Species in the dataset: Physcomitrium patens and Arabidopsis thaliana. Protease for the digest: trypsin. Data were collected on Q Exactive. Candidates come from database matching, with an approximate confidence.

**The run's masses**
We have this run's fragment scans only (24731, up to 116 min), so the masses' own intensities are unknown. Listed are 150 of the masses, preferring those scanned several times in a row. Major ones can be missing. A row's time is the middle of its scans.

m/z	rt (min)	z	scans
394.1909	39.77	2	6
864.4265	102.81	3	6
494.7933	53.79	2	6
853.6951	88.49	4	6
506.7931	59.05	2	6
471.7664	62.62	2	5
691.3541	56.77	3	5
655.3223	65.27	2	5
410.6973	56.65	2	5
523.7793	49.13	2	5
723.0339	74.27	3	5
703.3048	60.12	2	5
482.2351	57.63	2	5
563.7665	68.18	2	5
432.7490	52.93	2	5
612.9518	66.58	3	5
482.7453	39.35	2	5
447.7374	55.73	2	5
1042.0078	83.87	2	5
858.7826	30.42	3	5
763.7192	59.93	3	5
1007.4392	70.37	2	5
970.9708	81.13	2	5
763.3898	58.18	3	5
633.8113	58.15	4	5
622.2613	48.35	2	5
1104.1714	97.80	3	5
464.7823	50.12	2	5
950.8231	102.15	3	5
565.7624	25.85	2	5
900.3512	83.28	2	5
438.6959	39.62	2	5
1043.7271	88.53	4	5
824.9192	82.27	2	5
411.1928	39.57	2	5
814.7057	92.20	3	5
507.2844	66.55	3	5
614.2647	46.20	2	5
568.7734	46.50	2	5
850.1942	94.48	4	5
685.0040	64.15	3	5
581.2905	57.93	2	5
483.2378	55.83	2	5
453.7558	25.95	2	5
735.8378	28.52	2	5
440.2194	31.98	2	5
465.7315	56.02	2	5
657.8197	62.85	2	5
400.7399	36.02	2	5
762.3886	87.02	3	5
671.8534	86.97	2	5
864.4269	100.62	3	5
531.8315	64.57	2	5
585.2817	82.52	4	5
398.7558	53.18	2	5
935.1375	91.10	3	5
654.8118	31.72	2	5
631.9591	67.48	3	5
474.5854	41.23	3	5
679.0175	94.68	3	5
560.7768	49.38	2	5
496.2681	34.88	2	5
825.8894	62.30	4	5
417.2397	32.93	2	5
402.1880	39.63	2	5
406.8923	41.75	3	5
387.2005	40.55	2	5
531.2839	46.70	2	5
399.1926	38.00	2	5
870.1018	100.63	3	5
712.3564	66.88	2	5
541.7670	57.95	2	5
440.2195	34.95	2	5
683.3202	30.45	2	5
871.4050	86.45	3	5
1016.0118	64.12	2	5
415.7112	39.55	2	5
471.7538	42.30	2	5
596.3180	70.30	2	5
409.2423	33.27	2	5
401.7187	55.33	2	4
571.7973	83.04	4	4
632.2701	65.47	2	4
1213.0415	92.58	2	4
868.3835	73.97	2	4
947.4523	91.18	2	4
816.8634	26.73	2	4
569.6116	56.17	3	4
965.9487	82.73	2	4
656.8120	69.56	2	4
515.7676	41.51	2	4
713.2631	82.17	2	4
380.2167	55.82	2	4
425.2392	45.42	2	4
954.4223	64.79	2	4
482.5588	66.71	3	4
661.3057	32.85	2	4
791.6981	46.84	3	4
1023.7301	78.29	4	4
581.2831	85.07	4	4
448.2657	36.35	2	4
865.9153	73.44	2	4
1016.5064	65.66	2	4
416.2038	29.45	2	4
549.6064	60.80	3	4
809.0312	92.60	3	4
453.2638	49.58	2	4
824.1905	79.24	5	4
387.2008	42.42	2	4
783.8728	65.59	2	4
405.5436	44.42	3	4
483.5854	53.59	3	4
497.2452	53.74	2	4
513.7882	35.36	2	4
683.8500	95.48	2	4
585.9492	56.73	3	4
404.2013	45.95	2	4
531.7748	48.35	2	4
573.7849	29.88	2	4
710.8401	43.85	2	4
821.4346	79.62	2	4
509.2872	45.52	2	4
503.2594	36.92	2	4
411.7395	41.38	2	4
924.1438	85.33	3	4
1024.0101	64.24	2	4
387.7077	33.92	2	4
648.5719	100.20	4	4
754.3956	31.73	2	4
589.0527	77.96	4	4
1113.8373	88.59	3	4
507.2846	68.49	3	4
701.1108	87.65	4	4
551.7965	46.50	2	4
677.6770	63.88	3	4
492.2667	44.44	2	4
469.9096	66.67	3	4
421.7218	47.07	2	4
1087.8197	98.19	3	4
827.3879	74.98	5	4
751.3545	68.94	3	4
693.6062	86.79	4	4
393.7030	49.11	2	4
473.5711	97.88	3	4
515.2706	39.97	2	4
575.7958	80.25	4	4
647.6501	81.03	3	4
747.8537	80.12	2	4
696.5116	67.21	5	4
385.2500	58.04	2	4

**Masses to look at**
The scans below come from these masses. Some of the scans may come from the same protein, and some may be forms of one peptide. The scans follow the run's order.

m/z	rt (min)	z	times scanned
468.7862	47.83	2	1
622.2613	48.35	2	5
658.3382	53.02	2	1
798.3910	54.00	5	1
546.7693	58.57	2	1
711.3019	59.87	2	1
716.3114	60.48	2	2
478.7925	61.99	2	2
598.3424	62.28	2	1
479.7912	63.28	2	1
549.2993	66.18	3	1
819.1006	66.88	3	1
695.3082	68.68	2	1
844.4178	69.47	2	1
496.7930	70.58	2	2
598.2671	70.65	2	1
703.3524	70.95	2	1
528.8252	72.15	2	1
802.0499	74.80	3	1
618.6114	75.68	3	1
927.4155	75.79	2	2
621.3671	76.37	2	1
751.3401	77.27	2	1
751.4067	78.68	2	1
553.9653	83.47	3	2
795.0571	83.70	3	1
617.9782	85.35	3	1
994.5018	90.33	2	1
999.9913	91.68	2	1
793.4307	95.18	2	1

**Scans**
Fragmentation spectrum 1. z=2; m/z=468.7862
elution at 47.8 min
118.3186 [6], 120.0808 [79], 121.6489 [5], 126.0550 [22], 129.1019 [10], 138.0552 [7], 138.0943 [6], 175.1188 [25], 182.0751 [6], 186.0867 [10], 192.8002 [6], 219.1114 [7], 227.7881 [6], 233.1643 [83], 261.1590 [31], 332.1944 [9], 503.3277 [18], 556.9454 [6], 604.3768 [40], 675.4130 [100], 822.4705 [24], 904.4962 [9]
Likeliest peptide: LFATSLKR as its M+1 isotope
Match probability: 0.99
Peak assignments: {"Imm-F": 120.08, "y1": 175.12, "int(FA)": 219.11, "a2": 233.16, "b2": 261.16, "b3": 332.19, "y4": 503.33, "y5": 604.38, "y6": 675.41}

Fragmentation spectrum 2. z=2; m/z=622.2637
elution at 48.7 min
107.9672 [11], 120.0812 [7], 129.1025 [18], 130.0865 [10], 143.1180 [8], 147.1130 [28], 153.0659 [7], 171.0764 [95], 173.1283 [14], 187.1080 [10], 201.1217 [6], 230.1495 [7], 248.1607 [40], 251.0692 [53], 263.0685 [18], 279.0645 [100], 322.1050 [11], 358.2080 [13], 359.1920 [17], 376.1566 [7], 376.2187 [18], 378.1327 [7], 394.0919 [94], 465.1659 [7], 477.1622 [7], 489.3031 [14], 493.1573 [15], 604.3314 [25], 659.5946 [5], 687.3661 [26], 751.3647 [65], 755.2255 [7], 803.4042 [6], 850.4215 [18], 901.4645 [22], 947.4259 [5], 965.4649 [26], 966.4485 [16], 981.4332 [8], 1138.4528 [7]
Likeliest peptide: DM(+31.99)DVM(+15.99)DLQTK
Match probability: 0.85
Peak assignments: {"y1-H2O": 129.10, "y1-NH3": 130.09, "y1": 147.11, "y2-H2O": 230.15, "y2": 248.16, "a2": 251.07, "int(M(+15.99)D)": 263.07, "b2": 279.06, "y3-H2O": 358.21, "y3-NH3": 359.19, "int(M(+15.99)DL)": 376.16, "y3": 376.22, "int(M(+31.99)DV)": 378.13, "b3": 394.09, "a4": 465.17, "int(DVM(+15.99)D)": 477.16, "y4": 489.30, "b4": 493.16, "y5": 604.33, "y6-CH4SO": 687.37, "y6": 751.36, "b6": 755.23, "y8-CH4SO": 901.46, "y8": 965.46}

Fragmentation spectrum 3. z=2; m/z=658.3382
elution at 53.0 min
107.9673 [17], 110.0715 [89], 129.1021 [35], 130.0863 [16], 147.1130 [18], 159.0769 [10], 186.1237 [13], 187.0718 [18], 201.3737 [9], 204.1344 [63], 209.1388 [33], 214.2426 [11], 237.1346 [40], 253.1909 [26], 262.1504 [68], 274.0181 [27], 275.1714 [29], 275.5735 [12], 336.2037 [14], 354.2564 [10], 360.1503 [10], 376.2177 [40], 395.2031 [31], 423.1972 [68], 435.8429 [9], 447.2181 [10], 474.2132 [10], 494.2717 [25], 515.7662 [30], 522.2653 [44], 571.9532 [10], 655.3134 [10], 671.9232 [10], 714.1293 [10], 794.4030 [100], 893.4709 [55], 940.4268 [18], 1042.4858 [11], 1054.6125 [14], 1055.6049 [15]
Likeliest peptide: GEVHVGFVDTAGK
Match probability: 0.99
Peak assignments: {"Imm-H": 110.07, "y1-H2O": 129.10, "y1-NH3": 130.09, "y1": 147.11, "a2": 159.08, "y2-H2O": 186.12, "b2": 187.07, "y2": 204.13, "int(VH-CO)": 209.14, "int(VH)": 237.13, "y3": 275.17, "int(VHV)": 336.20, "y4": 376.22, "a4": 395.20, "b4": 423.20, "y5-NH3": 474.21, "a5": 494.27, "y10^2": 515.77, "b5": 522.27, "y8": 794.40, "y9": 893.47}

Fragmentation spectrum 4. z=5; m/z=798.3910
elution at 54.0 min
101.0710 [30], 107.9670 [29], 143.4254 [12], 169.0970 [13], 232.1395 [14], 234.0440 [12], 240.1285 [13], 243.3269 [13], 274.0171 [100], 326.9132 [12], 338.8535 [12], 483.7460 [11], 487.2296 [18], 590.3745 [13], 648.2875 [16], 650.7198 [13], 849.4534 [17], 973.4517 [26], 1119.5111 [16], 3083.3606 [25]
Likeliest peptide: APQPVAERPAASSAPAPVVAAPSHDNHEDAAPVETEADGR as its M+3 isotope
Match probability: 0.55
Peak assignments: {"Imm-Q": 101.07, "b2": 169.10, "y2": 232.14, "y9^2": 487.23, "y6": 648.29, "b8": 849.45, "y9": 973.45}

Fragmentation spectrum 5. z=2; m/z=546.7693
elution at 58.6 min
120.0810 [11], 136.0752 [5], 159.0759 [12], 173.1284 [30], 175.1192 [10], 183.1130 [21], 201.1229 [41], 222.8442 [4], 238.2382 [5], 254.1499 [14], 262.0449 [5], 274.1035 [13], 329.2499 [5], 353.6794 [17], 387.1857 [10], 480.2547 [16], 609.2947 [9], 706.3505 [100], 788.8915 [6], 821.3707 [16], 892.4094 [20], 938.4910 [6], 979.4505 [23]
Likeliest peptide: LSADPESFAR
Match probability: 0.99
Peak assignments: {"Imm-F": 120.08, "int(SA)": 159.08, "a2": 173.13, "y1": 175.12, "b2-H2O": 183.11, "b2": 201.12, "b3-H2O": 254.15, "int(SAD)": 274.10, "y6^2": 353.68, "b4": 387.19, "y4": 480.25, "y5": 609.29, "y6": 706.35, "y7": 821.37, "y8": 892.41, "y9": 979.45}

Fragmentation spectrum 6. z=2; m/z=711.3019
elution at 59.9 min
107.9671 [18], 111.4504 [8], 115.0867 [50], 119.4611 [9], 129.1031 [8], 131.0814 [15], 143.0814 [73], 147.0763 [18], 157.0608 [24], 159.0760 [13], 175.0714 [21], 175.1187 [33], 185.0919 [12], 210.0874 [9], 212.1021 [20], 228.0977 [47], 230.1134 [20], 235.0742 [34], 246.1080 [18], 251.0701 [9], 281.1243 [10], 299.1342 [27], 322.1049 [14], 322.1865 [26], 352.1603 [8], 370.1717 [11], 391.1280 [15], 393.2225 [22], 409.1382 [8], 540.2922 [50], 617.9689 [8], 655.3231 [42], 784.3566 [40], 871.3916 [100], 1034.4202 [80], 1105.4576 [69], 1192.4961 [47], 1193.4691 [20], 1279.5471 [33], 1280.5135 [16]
Likeliest peptide: AASSAM(+31.99)SEDFAFR
Match probability: 0.90
Peak assignments: {"a2": 115.09, "int(AS-CO)": 131.08, "b2": 143.08, "int(SS-CO)": 147.08, "int(SS-H2O)": 157.06, "int(AS)": 159.08, "int(SS)": 175.07, "y1": 175.12, "b3-H2O": 212.10, "int(ASS-H2O)": 228.10, "b3": 230.11, "int(AM(+31.99))": 235.07, "int(ASS)": 246.11, "int(M(+31.99)S)": 251.07, "b4-H2O": 299.13, "int(SAM(+31.99))": 322.10, "y2": 322.19, "b5-H2O": 370.17, "y3": 393.22, "int(SSAM(+31.99))": 409.14, "y4": 540.29, "y5": 655.32, "y6": 784.36, "y7": 871.39, "y8": 1034.42, "y9": 1105.46, "y10": 1192.50}

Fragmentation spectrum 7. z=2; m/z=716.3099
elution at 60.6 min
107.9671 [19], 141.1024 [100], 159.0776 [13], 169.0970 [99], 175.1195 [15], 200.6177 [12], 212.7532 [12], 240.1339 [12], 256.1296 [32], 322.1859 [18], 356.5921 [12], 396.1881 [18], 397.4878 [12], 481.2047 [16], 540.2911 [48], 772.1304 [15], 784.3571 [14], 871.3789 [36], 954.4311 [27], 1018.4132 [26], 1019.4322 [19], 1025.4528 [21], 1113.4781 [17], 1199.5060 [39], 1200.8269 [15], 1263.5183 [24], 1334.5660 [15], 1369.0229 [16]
Likeliest peptide: PASSAM(+15.99)SEDFAFR
Match probability: 0.99
Peak assignments: {"a2": 141.10, "int(AS)": 159.08, "b2": 169.10, "y1": 175.12, "b3": 256.13, "y2": 322.19, "b5-H2O": 396.19, "int(DFAF)": 481.20, "y4": 540.29, "y6": 784.36, "y7": 871.38, "y8-CH4SO": 954.43, "y8": 1018.41, "y11": 1263.52, "y12": 1334.57}

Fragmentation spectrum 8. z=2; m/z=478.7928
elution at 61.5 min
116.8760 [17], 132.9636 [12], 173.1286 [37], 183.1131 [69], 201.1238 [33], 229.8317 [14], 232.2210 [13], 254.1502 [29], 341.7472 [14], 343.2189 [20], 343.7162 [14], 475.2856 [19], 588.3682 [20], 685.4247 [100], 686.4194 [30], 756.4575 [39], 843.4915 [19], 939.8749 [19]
Likeliest peptide: LSAPLGGLTK
Match probability: 0.99
Peak assignments: {"a2": 173.13, "b2-H2O": 183.11, "b2": 201.12, "b3-H2O": 254.15, "y7^2": 343.22, "y5": 475.29, "y6": 588.37, "y7": 685.42, "y8": 756.46, "y9": 843.49}

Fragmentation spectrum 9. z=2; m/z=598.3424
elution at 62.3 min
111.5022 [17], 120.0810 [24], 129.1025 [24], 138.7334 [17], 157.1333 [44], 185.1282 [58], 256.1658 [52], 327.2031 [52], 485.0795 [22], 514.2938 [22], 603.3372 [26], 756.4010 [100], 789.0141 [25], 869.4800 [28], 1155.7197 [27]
Likeliest peptide: ALAALGGQPEIR
Match probability: 0.90
Peak assignments: {"a2": 157.13, "b2": 185.13, "b3": 256.17, "b4": 327.20, "y4": 514.29, "y7": 756.40, "y8": 869.48}

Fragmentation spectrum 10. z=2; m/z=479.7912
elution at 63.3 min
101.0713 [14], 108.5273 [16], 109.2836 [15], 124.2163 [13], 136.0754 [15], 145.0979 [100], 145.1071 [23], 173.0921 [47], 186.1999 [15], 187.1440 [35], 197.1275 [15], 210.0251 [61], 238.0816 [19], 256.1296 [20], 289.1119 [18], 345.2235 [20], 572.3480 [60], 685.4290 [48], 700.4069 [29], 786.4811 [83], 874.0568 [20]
Likeliest peptide: TATINLGLR
Match probability: 0.99
Peak assignments: {"a2": 145.10, "b2": 173.09, "b3-H2O": 256.13, "y3": 345.22, "y5": 572.35, "y6": 685.43, "y7": 786.48}

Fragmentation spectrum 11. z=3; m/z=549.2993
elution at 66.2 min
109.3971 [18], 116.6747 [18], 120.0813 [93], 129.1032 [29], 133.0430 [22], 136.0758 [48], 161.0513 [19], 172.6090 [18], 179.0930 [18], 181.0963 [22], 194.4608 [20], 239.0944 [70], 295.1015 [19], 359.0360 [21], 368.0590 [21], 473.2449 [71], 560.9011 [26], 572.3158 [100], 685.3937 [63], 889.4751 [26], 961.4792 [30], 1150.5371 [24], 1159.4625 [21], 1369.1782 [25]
Likeliest peptide: KQVQIC(+57.02)GFLVSRPN
Match probability: 0.85
Peak assignments: {"Imm-F": 120.08, "Imm-C(cam)": 133.04, "y4": 473.24, "y5": 572.32, "y6": 685.39, "y8": 889.48, "b8": 961.48}

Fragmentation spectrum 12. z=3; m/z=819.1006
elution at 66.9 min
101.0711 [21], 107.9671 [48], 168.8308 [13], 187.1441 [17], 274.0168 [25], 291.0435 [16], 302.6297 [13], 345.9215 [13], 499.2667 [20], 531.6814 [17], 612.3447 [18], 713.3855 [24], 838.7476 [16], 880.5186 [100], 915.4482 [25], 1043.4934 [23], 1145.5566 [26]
Likeliest peptide: RGEGVLTSDQTLQ(+0.98)STPGPNVGIVK as its M+1 isotope
Match probability: 0.45
Could also be: RGEGVLTSDQTLQSTPGPNVGIVK as its M+2 isotope (0.35)
Peak assignments (best match): {"Imm-Q": 101.07, "b5": 499.27, "b6": 612.34, "b7": 713.39, "y9": 880.52, "b9": 915.45, "b10": 1043.49}

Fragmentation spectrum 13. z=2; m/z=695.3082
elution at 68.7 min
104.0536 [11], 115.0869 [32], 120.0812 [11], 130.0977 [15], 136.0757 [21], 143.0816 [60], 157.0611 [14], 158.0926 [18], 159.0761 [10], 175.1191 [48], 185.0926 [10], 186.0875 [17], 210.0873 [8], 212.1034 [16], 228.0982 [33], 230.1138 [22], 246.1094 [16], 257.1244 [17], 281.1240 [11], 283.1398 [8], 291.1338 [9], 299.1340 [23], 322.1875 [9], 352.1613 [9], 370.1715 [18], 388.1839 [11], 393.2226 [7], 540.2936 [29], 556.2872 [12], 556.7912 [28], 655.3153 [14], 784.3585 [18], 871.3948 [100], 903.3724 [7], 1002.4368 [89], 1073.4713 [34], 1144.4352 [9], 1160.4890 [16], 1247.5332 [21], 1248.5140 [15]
Compared with scan 6, this peptide measures about 31.99 Da lighter. Shared peaks include scan 6's b3, y1, y2, y3, y4, y5, y6 and y7. Shifted by that mass: scan 6's y8 to 1002.44, y9 to 1073.47.
Likeliest peptide: AASSAMSEDFAFR
Match probability: 0.99
Peak assignments: {"Imm-M": 104.05, "a2": 115.09, "Imm-F": 120.08, "b2": 143.08, "y1-NH3": 158.09, "int(AS)": 159.08, "y1": 175.12, "b3-H2O": 212.10, "int(ASS-H2O)": 228.10, "b3": 230.11, "int(ASS)": 246.11, "b4-H2O": 299.13, "y2": 322.19, "b5-H2O": 370.17, "b5": 388.18, "y3": 393.22, "y4": 540.29, "y5": 655.32, "y6": 784.36, "y7": 871.39, "y8": 1002.44, "y9": 1073.47, "y11": 1247.53}

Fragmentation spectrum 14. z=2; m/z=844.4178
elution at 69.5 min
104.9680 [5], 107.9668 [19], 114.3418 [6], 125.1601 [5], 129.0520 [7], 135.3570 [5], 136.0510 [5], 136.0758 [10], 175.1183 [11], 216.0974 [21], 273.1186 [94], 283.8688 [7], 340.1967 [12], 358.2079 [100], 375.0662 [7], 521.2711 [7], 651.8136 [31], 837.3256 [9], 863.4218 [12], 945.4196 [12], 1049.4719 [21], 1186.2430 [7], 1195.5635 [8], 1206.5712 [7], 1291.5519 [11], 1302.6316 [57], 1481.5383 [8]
Likeliest peptide: TNGLPGVGEGGDLYPGGK
Match probability: 0.90
Peak assignments: {"Imm-Y": 136.08, "b2": 216.10, "b3": 273.12, "y4-H2O": 340.20, "y4": 358.21, "y5": 521.27, "y14^2": 651.81, "y9": 863.42, "y14": 1302.63}

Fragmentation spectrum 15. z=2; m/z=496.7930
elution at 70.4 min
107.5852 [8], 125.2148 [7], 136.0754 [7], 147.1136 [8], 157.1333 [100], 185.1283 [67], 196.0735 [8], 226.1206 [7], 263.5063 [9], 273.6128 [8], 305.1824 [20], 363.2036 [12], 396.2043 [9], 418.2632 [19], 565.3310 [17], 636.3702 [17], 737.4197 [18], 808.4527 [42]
Likeliest peptide: ALATAFLTGK
Match probability: 0.99
Peak assignments: {"y1": 147.11, "a2": 157.13, "b2": 185.13, "y3": 305.18, "y4": 418.26, "y5": 565.33, "y6": 636.37, "y7": 737.42, "y8": 808.45}

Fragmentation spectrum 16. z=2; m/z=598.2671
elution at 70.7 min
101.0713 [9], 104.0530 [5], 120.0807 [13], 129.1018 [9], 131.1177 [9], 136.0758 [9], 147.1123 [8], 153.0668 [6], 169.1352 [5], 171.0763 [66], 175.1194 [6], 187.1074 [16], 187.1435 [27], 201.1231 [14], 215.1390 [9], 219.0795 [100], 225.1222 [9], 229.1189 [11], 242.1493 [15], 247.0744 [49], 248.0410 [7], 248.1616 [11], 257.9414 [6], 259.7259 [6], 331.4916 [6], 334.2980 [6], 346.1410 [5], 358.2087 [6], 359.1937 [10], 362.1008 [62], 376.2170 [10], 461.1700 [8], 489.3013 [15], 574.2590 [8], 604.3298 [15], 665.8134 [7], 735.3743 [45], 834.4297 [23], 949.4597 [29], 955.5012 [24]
Relative to scan 2, the neutral mass is about 47.99 Da lighter. Recurring here: scan 2's y1, y2, y3, y4 and y5.
Likeliest peptide: DMDVMDLQTK
Match probability: 0.99
Peak assignments: {"Imm-Q": 101.07, "Imm-M": 104.05, "y1-H2O": 129.10, "y1": 147.11, "int(DL-CO)": 201.12, "a2": 219.08, "int(DL)": 229.12, "int(LQ)": 242.15, "b2": 247.07, "y2": 248.16, "int(MDV)": 346.14, "y3-H2O": 358.21, "y3-NH3": 359.19, "b3": 362.10, "y3": 376.22, "b4": 461.17, "y4": 489.30, "y5": 604.33, "y6": 735.37, "y7": 834.43, "y8": 949.46}

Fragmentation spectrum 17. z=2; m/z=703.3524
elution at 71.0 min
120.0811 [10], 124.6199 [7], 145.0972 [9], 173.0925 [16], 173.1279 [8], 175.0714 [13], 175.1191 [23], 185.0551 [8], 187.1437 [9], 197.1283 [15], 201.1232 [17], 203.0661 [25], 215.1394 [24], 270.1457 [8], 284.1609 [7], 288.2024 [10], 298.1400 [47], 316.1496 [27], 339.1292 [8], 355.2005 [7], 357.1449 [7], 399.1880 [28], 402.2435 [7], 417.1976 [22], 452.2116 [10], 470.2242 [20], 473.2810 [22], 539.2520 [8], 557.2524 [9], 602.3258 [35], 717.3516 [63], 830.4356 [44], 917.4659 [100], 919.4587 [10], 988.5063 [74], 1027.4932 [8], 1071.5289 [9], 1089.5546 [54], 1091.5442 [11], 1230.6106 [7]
Likeliest peptide: DSLTASIDEANLR as its M+1 isotope
Match probability: 0.99
Peak assignments: {"int(TA-CO)": 145.10, "int(TA)": 173.09, "int(SL-CO)": 173.13, "a2": 175.07, "y1": 175.12, "b2-H2O": 185.06, "int(LT-CO)": 187.14, "int(LT-H2O)": 197.13, "int(SL)": 201.12, "b2": 203.07, "int(LT)": 215.14, "y2": 288.20, "b3-H2O": 298.14, "b3": 316.15, "b4-H2O": 399.19, "y3": 402.24, "b4": 417.20, "b5-H2O": 470.22, "y4": 473.28, "b6-H2O": 557.25, "y5": 602.33, "y6": 717.35, "y7": 830.44, "y8": 917.47, "y9": 988.51, "y10": 1089.55}

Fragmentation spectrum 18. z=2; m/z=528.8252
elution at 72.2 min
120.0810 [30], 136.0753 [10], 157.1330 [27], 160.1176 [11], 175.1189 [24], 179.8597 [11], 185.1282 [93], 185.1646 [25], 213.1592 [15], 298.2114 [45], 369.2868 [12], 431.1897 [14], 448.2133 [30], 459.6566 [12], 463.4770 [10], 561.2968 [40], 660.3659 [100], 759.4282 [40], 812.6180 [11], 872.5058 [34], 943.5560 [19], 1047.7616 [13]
Likeliest peptide: IALVVITGDR
Match probability: 0.50
Could also be: IAIVVITGDR (0.50)
Peak assignments (best match): {"a2": 157.13, "y1": 175.12, "b2": 185.13, "int(LV-CO)": 185.16, "int(LV)": 213.16, "b3": 298.21, "y4-NH3": 431.19, "y4": 448.21, "y5": 561.30, "y6": 660.37, "y7": 759.43, "y8": 872.51, "y9": 943.56}

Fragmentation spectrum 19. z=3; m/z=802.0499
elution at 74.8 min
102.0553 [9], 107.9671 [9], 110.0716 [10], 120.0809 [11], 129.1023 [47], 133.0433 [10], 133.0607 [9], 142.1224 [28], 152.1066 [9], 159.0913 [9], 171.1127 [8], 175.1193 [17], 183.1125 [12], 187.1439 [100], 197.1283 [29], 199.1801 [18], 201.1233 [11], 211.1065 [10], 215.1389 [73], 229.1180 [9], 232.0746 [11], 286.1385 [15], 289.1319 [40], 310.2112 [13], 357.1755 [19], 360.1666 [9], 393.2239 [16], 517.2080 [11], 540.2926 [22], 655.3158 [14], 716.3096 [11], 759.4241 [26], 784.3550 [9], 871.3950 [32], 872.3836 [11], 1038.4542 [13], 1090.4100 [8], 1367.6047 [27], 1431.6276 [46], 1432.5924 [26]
Likeliest peptide: ITIN(+0.98)GLAC(+57.02)KPASSAM(+15.99)SEDFAFR as its M+1 isotope
Match probability: 0.90
Peak assignments: {"Imm-E": 102.06, "Imm-F": 120.08, "Imm-C(cam)": 133.04, "int(GL)": 171.11, "y1": 175.12, "a2": 187.14, "b2-H2O": 197.13, "int(IN(+0.98)-CO)": 201.12, "b2": 215.14, "int(IN(+0.98))": 229.12, "int(AC(+57.02))": 232.07, "int(IN(+0.98)G)": 286.14, "int(C(+57.02)K)": 289.13, "b3-H2O": 310.21, "int(N(+0.98)GLA)": 357.18, "int(AC(+57.02)K)": 360.17, "y3": 393.22, "y4": 540.29, "y5": 655.32, "y13^2": 716.31, "y6": 784.36, "y7": 871.40, "y19^2": 1038.45, "y13": 1431.63}

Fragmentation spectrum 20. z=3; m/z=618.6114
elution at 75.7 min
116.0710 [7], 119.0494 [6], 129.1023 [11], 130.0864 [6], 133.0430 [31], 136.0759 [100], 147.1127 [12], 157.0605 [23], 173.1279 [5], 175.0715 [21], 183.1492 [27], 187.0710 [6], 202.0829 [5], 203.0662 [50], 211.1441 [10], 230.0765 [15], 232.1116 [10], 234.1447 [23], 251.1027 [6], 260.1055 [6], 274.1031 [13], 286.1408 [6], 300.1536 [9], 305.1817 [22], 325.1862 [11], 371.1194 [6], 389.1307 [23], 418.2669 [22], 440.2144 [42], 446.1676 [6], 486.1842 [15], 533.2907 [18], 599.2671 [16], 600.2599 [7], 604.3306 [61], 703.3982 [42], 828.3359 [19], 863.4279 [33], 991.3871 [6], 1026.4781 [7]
Likeliest peptide: SDADPINDYC(+57.02)VADLASK
Match probability: 0.99
Peak assignments: {"y1-H2O": 129.10, "y1-NH3": 130.09, "Imm-C(cam)": 133.04, "Imm-Y": 136.08, "y1": 147.11, "a2": 175.07, "int(PI-CO)": 183.15, "int(DA)": 187.07, "int(ND-CO)": 202.08, "b2": 203.07, "int(PI)": 211.14, "int(ND)": 230.08, "int(C(+57.02)V-CO)": 232.11, "y2": 234.14, "int(C(+57.02)V)": 260.11, "b3": 274.10, "int(VAD)": 286.14, "int(ADL)": 300.15, "y3": 305.18, "int(PIN)": 325.19, "b4-H2O": 371.12, "b4": 389.13, "y4": 418.27, "int(DPIN)": 440.21, "int(C(+57.02)VAD)": 446.17, "b5": 486.18, "y5": 533.29, "b6": 599.27, "y6": 604.33, "y7": 703.40, "b8": 828.34, "y8": 863.43}

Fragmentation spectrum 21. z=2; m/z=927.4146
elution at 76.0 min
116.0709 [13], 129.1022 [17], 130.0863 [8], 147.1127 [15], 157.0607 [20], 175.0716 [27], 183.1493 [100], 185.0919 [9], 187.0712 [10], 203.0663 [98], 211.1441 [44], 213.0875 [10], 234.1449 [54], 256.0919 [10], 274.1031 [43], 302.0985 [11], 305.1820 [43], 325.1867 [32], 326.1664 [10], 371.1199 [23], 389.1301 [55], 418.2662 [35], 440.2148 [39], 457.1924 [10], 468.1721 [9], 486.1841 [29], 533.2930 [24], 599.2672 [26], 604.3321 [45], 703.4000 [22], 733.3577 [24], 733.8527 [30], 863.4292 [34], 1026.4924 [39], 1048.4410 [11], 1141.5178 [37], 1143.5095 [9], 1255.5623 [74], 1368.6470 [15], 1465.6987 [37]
The same neutral mass as scan 20, at another charge and at about the same time. Recurring here: that scan's y1, y2, y3, y4, y5, y6, y7 and y8.
Likeliest peptide: SDADPINDYC(+57.02)VADLASK
Match probability: 0.99
Peak assignments: {"y1-H2O": 129.10, "y1-NH3": 130.09, "y1": 147.11, "a2": 175.07, "int(PI-CO)": 183.15, "int(DP-CO)": 185.09, "int(DA)": 187.07, "b2": 203.07, "int(PI)": 211.14, "int(DP)": 213.09, "y2": 234.14, "b3-H2O": 256.09, "b3": 274.10, "int(DAD)": 302.10, "y3": 305.18, "int(PIN)": 325.19, "b4-H2O": 371.12, "b4": 389.13, "y4": 418.27, "int(DPIN)": 440.21, "b5-H2O": 468.17, "b5": 486.18, "y5": 533.29, "b6": 599.27, "y6": 604.33, "y7": 703.40, "y13^2": 733.36, "y13^2 iso1": 733.85, "y8": 863.43, "y9": 1026.49, "y10": 1141.52, "y11": 1255.56, "y12": 1368.65, "y13": 1465.70}

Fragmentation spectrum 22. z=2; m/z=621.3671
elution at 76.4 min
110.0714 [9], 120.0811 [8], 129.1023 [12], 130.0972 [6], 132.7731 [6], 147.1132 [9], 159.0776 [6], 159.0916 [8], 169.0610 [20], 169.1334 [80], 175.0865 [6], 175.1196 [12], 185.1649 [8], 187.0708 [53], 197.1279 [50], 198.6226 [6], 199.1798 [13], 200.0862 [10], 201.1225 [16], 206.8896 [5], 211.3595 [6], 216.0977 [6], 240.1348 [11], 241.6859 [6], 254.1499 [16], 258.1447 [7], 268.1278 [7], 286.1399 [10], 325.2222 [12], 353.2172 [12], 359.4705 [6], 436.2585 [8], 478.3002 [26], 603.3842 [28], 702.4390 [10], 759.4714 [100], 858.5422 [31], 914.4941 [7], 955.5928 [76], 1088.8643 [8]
Likeliest peptide: EGVPVGVTLTLR as its M+1 isotope
Match probability: 0.99
Peak assignments: {"a2": 159.08, "b2-H2O": 169.06, "int(VP-CO)": 169.13, "y1": 175.12, "b2": 187.07, "int(VP)": 197.13, "int(VT)": 201.12, "int(GVP)": 254.15, "a3": 258.14, "b3-H2O": 268.13, "b3": 286.14, "int(GVPV)": 353.22, "y9^2": 478.30, "y5": 603.38, "y7": 759.47, "y8": 858.54, "y9": 955.59}

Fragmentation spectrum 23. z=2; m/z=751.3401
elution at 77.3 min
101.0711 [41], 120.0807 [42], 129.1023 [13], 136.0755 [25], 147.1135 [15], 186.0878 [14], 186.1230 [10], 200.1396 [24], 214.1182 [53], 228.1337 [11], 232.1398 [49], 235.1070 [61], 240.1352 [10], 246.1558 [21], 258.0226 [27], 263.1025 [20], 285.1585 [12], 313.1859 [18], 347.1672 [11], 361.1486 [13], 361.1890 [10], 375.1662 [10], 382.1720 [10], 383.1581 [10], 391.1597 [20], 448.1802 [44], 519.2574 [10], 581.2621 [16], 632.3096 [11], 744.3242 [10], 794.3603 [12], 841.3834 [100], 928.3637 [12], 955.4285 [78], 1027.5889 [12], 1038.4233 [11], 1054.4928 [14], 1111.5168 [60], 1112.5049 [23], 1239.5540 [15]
Likeliest peptide: DFQGVNPYSFDGR
Match probability: 0.99
Peak assignments: {"Imm-Q": 101.07, "Imm-F": 120.08, "Imm-Y": 136.08, "int(QG)": 186.09, "int(VN-CO)": 186.12, "int(VN)": 214.12, "y2": 232.14, "a2": 235.11, "b2": 263.10, "y3": 347.17, "int(NPY)": 375.17, "b3": 391.16, "b4": 448.18, "y5": 581.26, "y6": 744.32, "y7": 841.38, "y8": 955.43, "y9": 1054.49, "y10": 1111.52}

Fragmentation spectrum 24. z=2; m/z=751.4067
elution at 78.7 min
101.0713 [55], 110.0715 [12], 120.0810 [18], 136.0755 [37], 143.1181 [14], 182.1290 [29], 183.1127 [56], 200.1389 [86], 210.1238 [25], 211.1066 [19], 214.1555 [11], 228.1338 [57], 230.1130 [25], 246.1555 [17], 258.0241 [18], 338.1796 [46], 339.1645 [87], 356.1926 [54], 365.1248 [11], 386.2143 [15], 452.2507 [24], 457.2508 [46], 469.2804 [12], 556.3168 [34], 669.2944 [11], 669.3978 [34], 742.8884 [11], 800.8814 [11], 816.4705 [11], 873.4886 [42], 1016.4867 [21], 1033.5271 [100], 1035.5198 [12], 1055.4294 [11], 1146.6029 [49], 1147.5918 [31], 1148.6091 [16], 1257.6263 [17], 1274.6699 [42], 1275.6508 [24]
Likeliest peptide: QVQIC(+57.02)GFLVARPN
Match probability: 0.90
Peak assignments: {"a1": 101.07, "Imm-F": 120.08, "a2": 200.14, "b2-H2O": 210.12, "b2-NH3": 211.11, "b2": 228.13, "y2": 230.11, "b3-H2O": 338.18, "b3-NH3": 339.16, "b3": 356.19, "int(C(+57.02)GF)": 365.12, "y3": 386.21, "b4-NH3": 452.25, "y4": 457.25, "b4": 469.28, "y5": 556.32, "b6-NH3": 669.29, "y6": 669.40, "precursor-NH3^2": 742.89, "y7": 816.47, "y8": 873.49, "y9-NH3": 1016.49, "y9": 1033.53, "y10": 1146.60, "y11-NH3": 1257.63, "y11": 1274.67}

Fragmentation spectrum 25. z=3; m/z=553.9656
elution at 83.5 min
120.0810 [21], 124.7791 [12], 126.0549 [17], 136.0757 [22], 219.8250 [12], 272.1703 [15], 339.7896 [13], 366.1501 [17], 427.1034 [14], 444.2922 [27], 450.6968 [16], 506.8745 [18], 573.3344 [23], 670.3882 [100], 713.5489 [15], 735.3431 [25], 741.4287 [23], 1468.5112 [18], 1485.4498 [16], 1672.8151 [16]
Likeliest peptide: FAM(+15.99)LGAAGAIAPEVLGR
Match probability: 0.90
Peak assignments: {"Imm-F": 120.08, "b3": 366.15, "y4": 444.29, "y5": 573.33, "y6": 670.39, "b8": 735.34, "y7": 741.43}

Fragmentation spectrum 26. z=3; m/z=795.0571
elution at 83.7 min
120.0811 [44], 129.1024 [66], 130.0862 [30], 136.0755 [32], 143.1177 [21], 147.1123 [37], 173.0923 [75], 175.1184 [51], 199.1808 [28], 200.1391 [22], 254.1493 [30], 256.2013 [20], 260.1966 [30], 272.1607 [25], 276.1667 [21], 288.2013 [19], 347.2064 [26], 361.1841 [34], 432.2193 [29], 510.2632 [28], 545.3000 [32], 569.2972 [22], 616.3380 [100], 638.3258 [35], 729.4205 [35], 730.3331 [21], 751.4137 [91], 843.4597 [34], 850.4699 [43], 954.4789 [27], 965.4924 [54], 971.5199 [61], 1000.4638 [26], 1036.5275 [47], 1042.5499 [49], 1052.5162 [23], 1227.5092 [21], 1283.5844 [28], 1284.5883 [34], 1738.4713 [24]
Likeliest peptide: TAVESVC(+57.02)PGVVSC(+57.02)ADVLQYATR as its M+1 isotope
Match probability: 0.99
Peak assignments: {"Imm-Y": 136.08, "b2": 173.09, "y1": 175.12, "b3-H2O": 254.15, "b3": 272.16, "y2": 276.17, "y3": 347.21, "y4": 510.26, "b6-H2O": 569.30, "y5": 638.33, "y6": 751.41, "y7": 850.47, "y8": 965.49, "b10": 1000.46, "y9": 1036.53, "y11": 1283.58, "y11 iso1": 1284.59}

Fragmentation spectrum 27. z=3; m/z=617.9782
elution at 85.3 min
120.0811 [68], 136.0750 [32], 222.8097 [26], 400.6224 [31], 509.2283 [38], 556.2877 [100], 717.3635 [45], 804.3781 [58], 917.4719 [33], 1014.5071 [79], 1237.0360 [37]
Likeliest peptide: ETFSYLPPLSDDQIAR
Match probability: 0.90
Peak assignments: {"Imm-F": 120.08, "Imm-Y": 136.08, "y10^2": 556.29, "y6": 717.36, "y7": 804.38, "y8": 917.47, "y9": 1014.51}

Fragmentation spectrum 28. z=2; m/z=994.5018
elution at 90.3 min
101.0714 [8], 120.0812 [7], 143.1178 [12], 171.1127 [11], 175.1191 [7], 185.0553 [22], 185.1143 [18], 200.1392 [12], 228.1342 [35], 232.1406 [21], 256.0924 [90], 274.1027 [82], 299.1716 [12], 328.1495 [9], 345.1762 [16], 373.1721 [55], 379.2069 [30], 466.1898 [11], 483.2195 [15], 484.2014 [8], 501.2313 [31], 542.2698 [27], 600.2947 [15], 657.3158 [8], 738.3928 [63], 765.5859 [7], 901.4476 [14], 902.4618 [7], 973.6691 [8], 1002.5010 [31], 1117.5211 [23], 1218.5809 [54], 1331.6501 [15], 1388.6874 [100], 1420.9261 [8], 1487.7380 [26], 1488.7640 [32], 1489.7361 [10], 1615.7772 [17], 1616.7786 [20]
Likeliest peptide: DSAVQVGLTDTYPVYFGR
Match probability: 0.90
Peak assignments: {"Imm-Q": 101.07, "Imm-F": 120.08, "int(AV-CO)": 143.12, "int(AV)": 171.11, "y1": 175.12, "b2-H2O": 185.06, "int(VQ-CO)": 200.14, "int(VQ)": 228.13, "y2": 232.14, "b3-H2O": 256.09, "b3": 274.10, "int(AVQ)": 299.17, "a4": 345.18, "b4": 373.17, "y3": 379.21, "b5-H2O": 483.22, "b5-NH3": 484.20, "b5": 501.23, "y4": 542.27, "b6": 600.29, "b7": 657.32, "y6": 738.39, "y7": 901.45, "y8": 1002.50, "y9": 1117.52, "y10": 1218.58, "y11": 1331.65, "y12": 1388.69, "y13": 1487.74}

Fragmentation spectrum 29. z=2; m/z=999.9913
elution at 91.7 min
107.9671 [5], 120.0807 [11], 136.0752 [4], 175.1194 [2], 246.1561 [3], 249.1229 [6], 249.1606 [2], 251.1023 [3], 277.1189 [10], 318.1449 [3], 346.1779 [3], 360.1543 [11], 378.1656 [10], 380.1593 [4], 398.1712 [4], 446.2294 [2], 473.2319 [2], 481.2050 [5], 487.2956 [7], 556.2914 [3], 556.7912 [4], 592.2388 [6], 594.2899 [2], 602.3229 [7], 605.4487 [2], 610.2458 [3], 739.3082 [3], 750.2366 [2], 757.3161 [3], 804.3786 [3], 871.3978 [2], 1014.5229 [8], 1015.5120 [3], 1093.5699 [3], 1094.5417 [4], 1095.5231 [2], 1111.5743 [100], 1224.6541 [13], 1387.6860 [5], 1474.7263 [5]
Compared with scan 27, the neutral mass is about 147.06 Da heavier. The peaks in common include that scan's y7, y9 and y10^2.
Likeliest peptide: FETFSYLPPLSDDQIAR
Match probability: 0.99
Peak assignments: {"Imm-F": 120.08, "Imm-Y": 136.08, "y1": 175.12, "y2": 246.16, "a2": 249.12, "int(SY)": 251.10, "b2": 277.12, "b3-H2O": 360.15, "b3": 378.17, "int(FSY-H2O)": 380.16, "int(FSY)": 398.17, "y4": 487.30, "y10^2": 556.29, "y10^2 iso1": 556.79, "y5": 602.32, "b6-H2O": 757.32, "y7": 804.38, "y9": 1014.52, "y10-H2O": 1093.57, "y10-NH3": 1094.54, "y10": 1111.57, "y11": 1224.65}

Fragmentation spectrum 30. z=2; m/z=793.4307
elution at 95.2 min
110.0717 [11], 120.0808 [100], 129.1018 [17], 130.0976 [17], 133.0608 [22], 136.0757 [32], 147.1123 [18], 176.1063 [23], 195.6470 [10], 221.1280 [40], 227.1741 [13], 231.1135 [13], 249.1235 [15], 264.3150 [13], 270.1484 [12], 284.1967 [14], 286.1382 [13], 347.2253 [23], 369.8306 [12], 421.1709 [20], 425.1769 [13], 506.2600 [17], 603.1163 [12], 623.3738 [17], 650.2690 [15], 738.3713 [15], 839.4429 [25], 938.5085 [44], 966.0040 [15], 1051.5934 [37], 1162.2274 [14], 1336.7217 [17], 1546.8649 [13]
Likeliest peptide: FTDGLLVTDYISLK as its M+1 isotope
Match probability: 0.99
Peak assignments: {"Imm-F": 120.08, "y1-H2O": 129.10, "Imm-Y": 136.08, "y1": 147.11, "a2": 221.13, "int(LL)": 227.17, "b2-H2O": 231.11, "b2": 249.12, "int(GLL)": 284.20, "int(DGL)": 286.14, "y3": 347.23, "b4": 421.17, "y5": 623.37, "y7": 839.44, "y8": 938.51, "y9": 1051.59, "y12": 1336.72}

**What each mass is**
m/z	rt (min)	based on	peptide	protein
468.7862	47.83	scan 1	LFATSLKR as its M+1 isotope	Germin-like protein (A0A2K1IHT4)
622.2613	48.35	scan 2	DM(+31.99)DVM(+15.99)DLQTK	Germin-like protein (A0A2K1IHT4)
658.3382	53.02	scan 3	GEVHVGFVDTAGK	Germin-like protein (A0A2K1IHT4)
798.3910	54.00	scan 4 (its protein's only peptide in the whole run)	APQPVAERPAASSAPAPVVAAPSHDNHEDAAPVETEADGR as its M+3 isotope (uncertain)	Uncharacterized protein (A0A2K1IFE8), if the peptide is right (rests on one peptide)
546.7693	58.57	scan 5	LSADPESFAR	Chlorophyll a-b binding protein, chloroplastic (A0A2K1IZ77)
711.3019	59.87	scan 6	AASSAM(+31.99)SEDFAFR	a variant or close relative of Germin-like protein (A0A2K1IHT4)
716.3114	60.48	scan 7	PASSAM(+15.99)SEDFAFR	Germin-like protein (A0A2K1IHT4)
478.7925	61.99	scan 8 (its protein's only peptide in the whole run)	LSAPLGGLTK	Uncharacterized protein (A9T4E1) (rests on one peptide)
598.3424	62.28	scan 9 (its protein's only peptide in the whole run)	ALAALGGQPEIR	ribose-5-phosphate isomerase (A0A2K1L6F9) (rests on one peptide)
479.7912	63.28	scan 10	TATINLGLR	Peroxidase (A0A2K1KNF6)
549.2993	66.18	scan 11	KQVQIC(+57.02)GFLVSRPN	-
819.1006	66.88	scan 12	RGEGVLTSDQTLQ(+0.98)STPGPNVGIVK as its M+1 isotope (uncertain)	Peroxidase (A9TSH7)
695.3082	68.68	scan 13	AASSAMSEDFAFR	a variant or close relative of Germin-like protein (A0A2K1IHT4)
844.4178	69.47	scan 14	TNGLPGVGEGGDLYPGGK	Chlorophyll a-b binding protein, chloroplastic (A0A2K1IZ77)
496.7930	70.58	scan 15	ALATAFLTGK	gdslll
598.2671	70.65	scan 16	DMDVMDLQTK	Germin-like protein (A0A2K1IHT4)
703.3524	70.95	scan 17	DSLTASIDEANLR as its M+1 isotope	Peroxidase (A9TSH7)
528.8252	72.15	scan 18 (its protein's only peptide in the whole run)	IALVVITGDR (I or L uncertain)	F-ATPase gamma subunit (A0A2K1KM32) (rests on one peptide)
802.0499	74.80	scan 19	ITIN(+0.98)GLAC(+57.02)KPASSAM(+15.99)SEDFAFR as its M+1 isotope	Germin-like protein (A0A2K1IHT4)
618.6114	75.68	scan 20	SDADPINDYC(+57.02)VADLASK	Germin-like protein (A0A2K1IHT4)
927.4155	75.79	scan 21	SDADPINDYC(+57.02)VADLASK	Germin-like protein (A0A2K1IHT4)
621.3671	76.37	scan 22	EGVPVGVTLTLR as its M+1 isotope	Large ribosomal subunit protein uL5c (A0A2K1L1W3)
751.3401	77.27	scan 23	DFQGVNPYSFDGR	Large ribosomal subunit protein uL5c (A0A2K1L1W3)
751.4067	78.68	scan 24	QVQIC(+57.02)GFLVARPN	Ribulose bisphosphate carboxylase small subunit, chloroplastic (A0A2K1JM50)
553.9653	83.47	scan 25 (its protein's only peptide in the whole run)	FAM(+15.99)LGAAGAIAPEVLGR	Chlorophyll a-b binding protein, chloroplastic (A0A2K1IB10) (rests on one peptide)
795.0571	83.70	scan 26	TAVESVC(+57.02)PGVVSC(+57.02)ADVLQYATR as its M+1 isotope	Peroxidase (A0A2K1KNF6)
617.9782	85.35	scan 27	ETFSYLPPLSDDQIAR	Ribulose bisphosphate carboxylase small subunit, chloroplastic (A0A2K1JM50)
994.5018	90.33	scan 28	DSAVQVGLTDTYPVYFGR	Peroxidase (A9TSH7)
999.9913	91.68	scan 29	FETFSYLPPLSDDQIAR	Ribulose bisphosphate carboxylase small subunit, chloroplastic (A0A2K1JM50)
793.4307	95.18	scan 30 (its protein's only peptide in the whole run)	FTDGLLVTDYISLK as its M+1 isotope	Uncharacterized protein (A0A7I4EJ62) (rests on one peptide)

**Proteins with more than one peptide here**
- Scans 1, 2, 3, 6, 7, 13, 16, 19, 20 and 21: 7 peptides of Germin-like protein (LOC112275621, A0A2K1IHT4) or of its close relatives.
- Scans 5 and 14: 2 peptides of Chlorophyll a-b binding protein, chloroplastic (LOC112296073, A0A2K1IZ77). These scans cover residues 125-134 and 218-235 of its 308 residues.
- Scans 10 and 26: 2 peptides of Peroxidase (LOC112280862, A0A2K1KNF6). These scans cover residues 100-108 and 120-141 of its 336 residues.
- Scans 12, 17 and 28: 3 peptides of Peroxidase (LOC112277786, A9TSH7). These scans cover residues 134-151, 153-165 and 262-285 of its 336 residues.
- Scans 22 and 23: 2 peptides of Large ribosomal subunit protein uL5c (PHYPA_002810, A0A2K1L1W3). These scans cover residues 150-161 and 182-194 of its 272 residues.
- Scans 24, 27 and 29: 3 peptides of Ribulose bisphosphate carboxylase small subunit, chloroplastic (LOC112290816, A0A2K1JM50). These scans cover residues 154-170 and 253-265 of its 265 residues.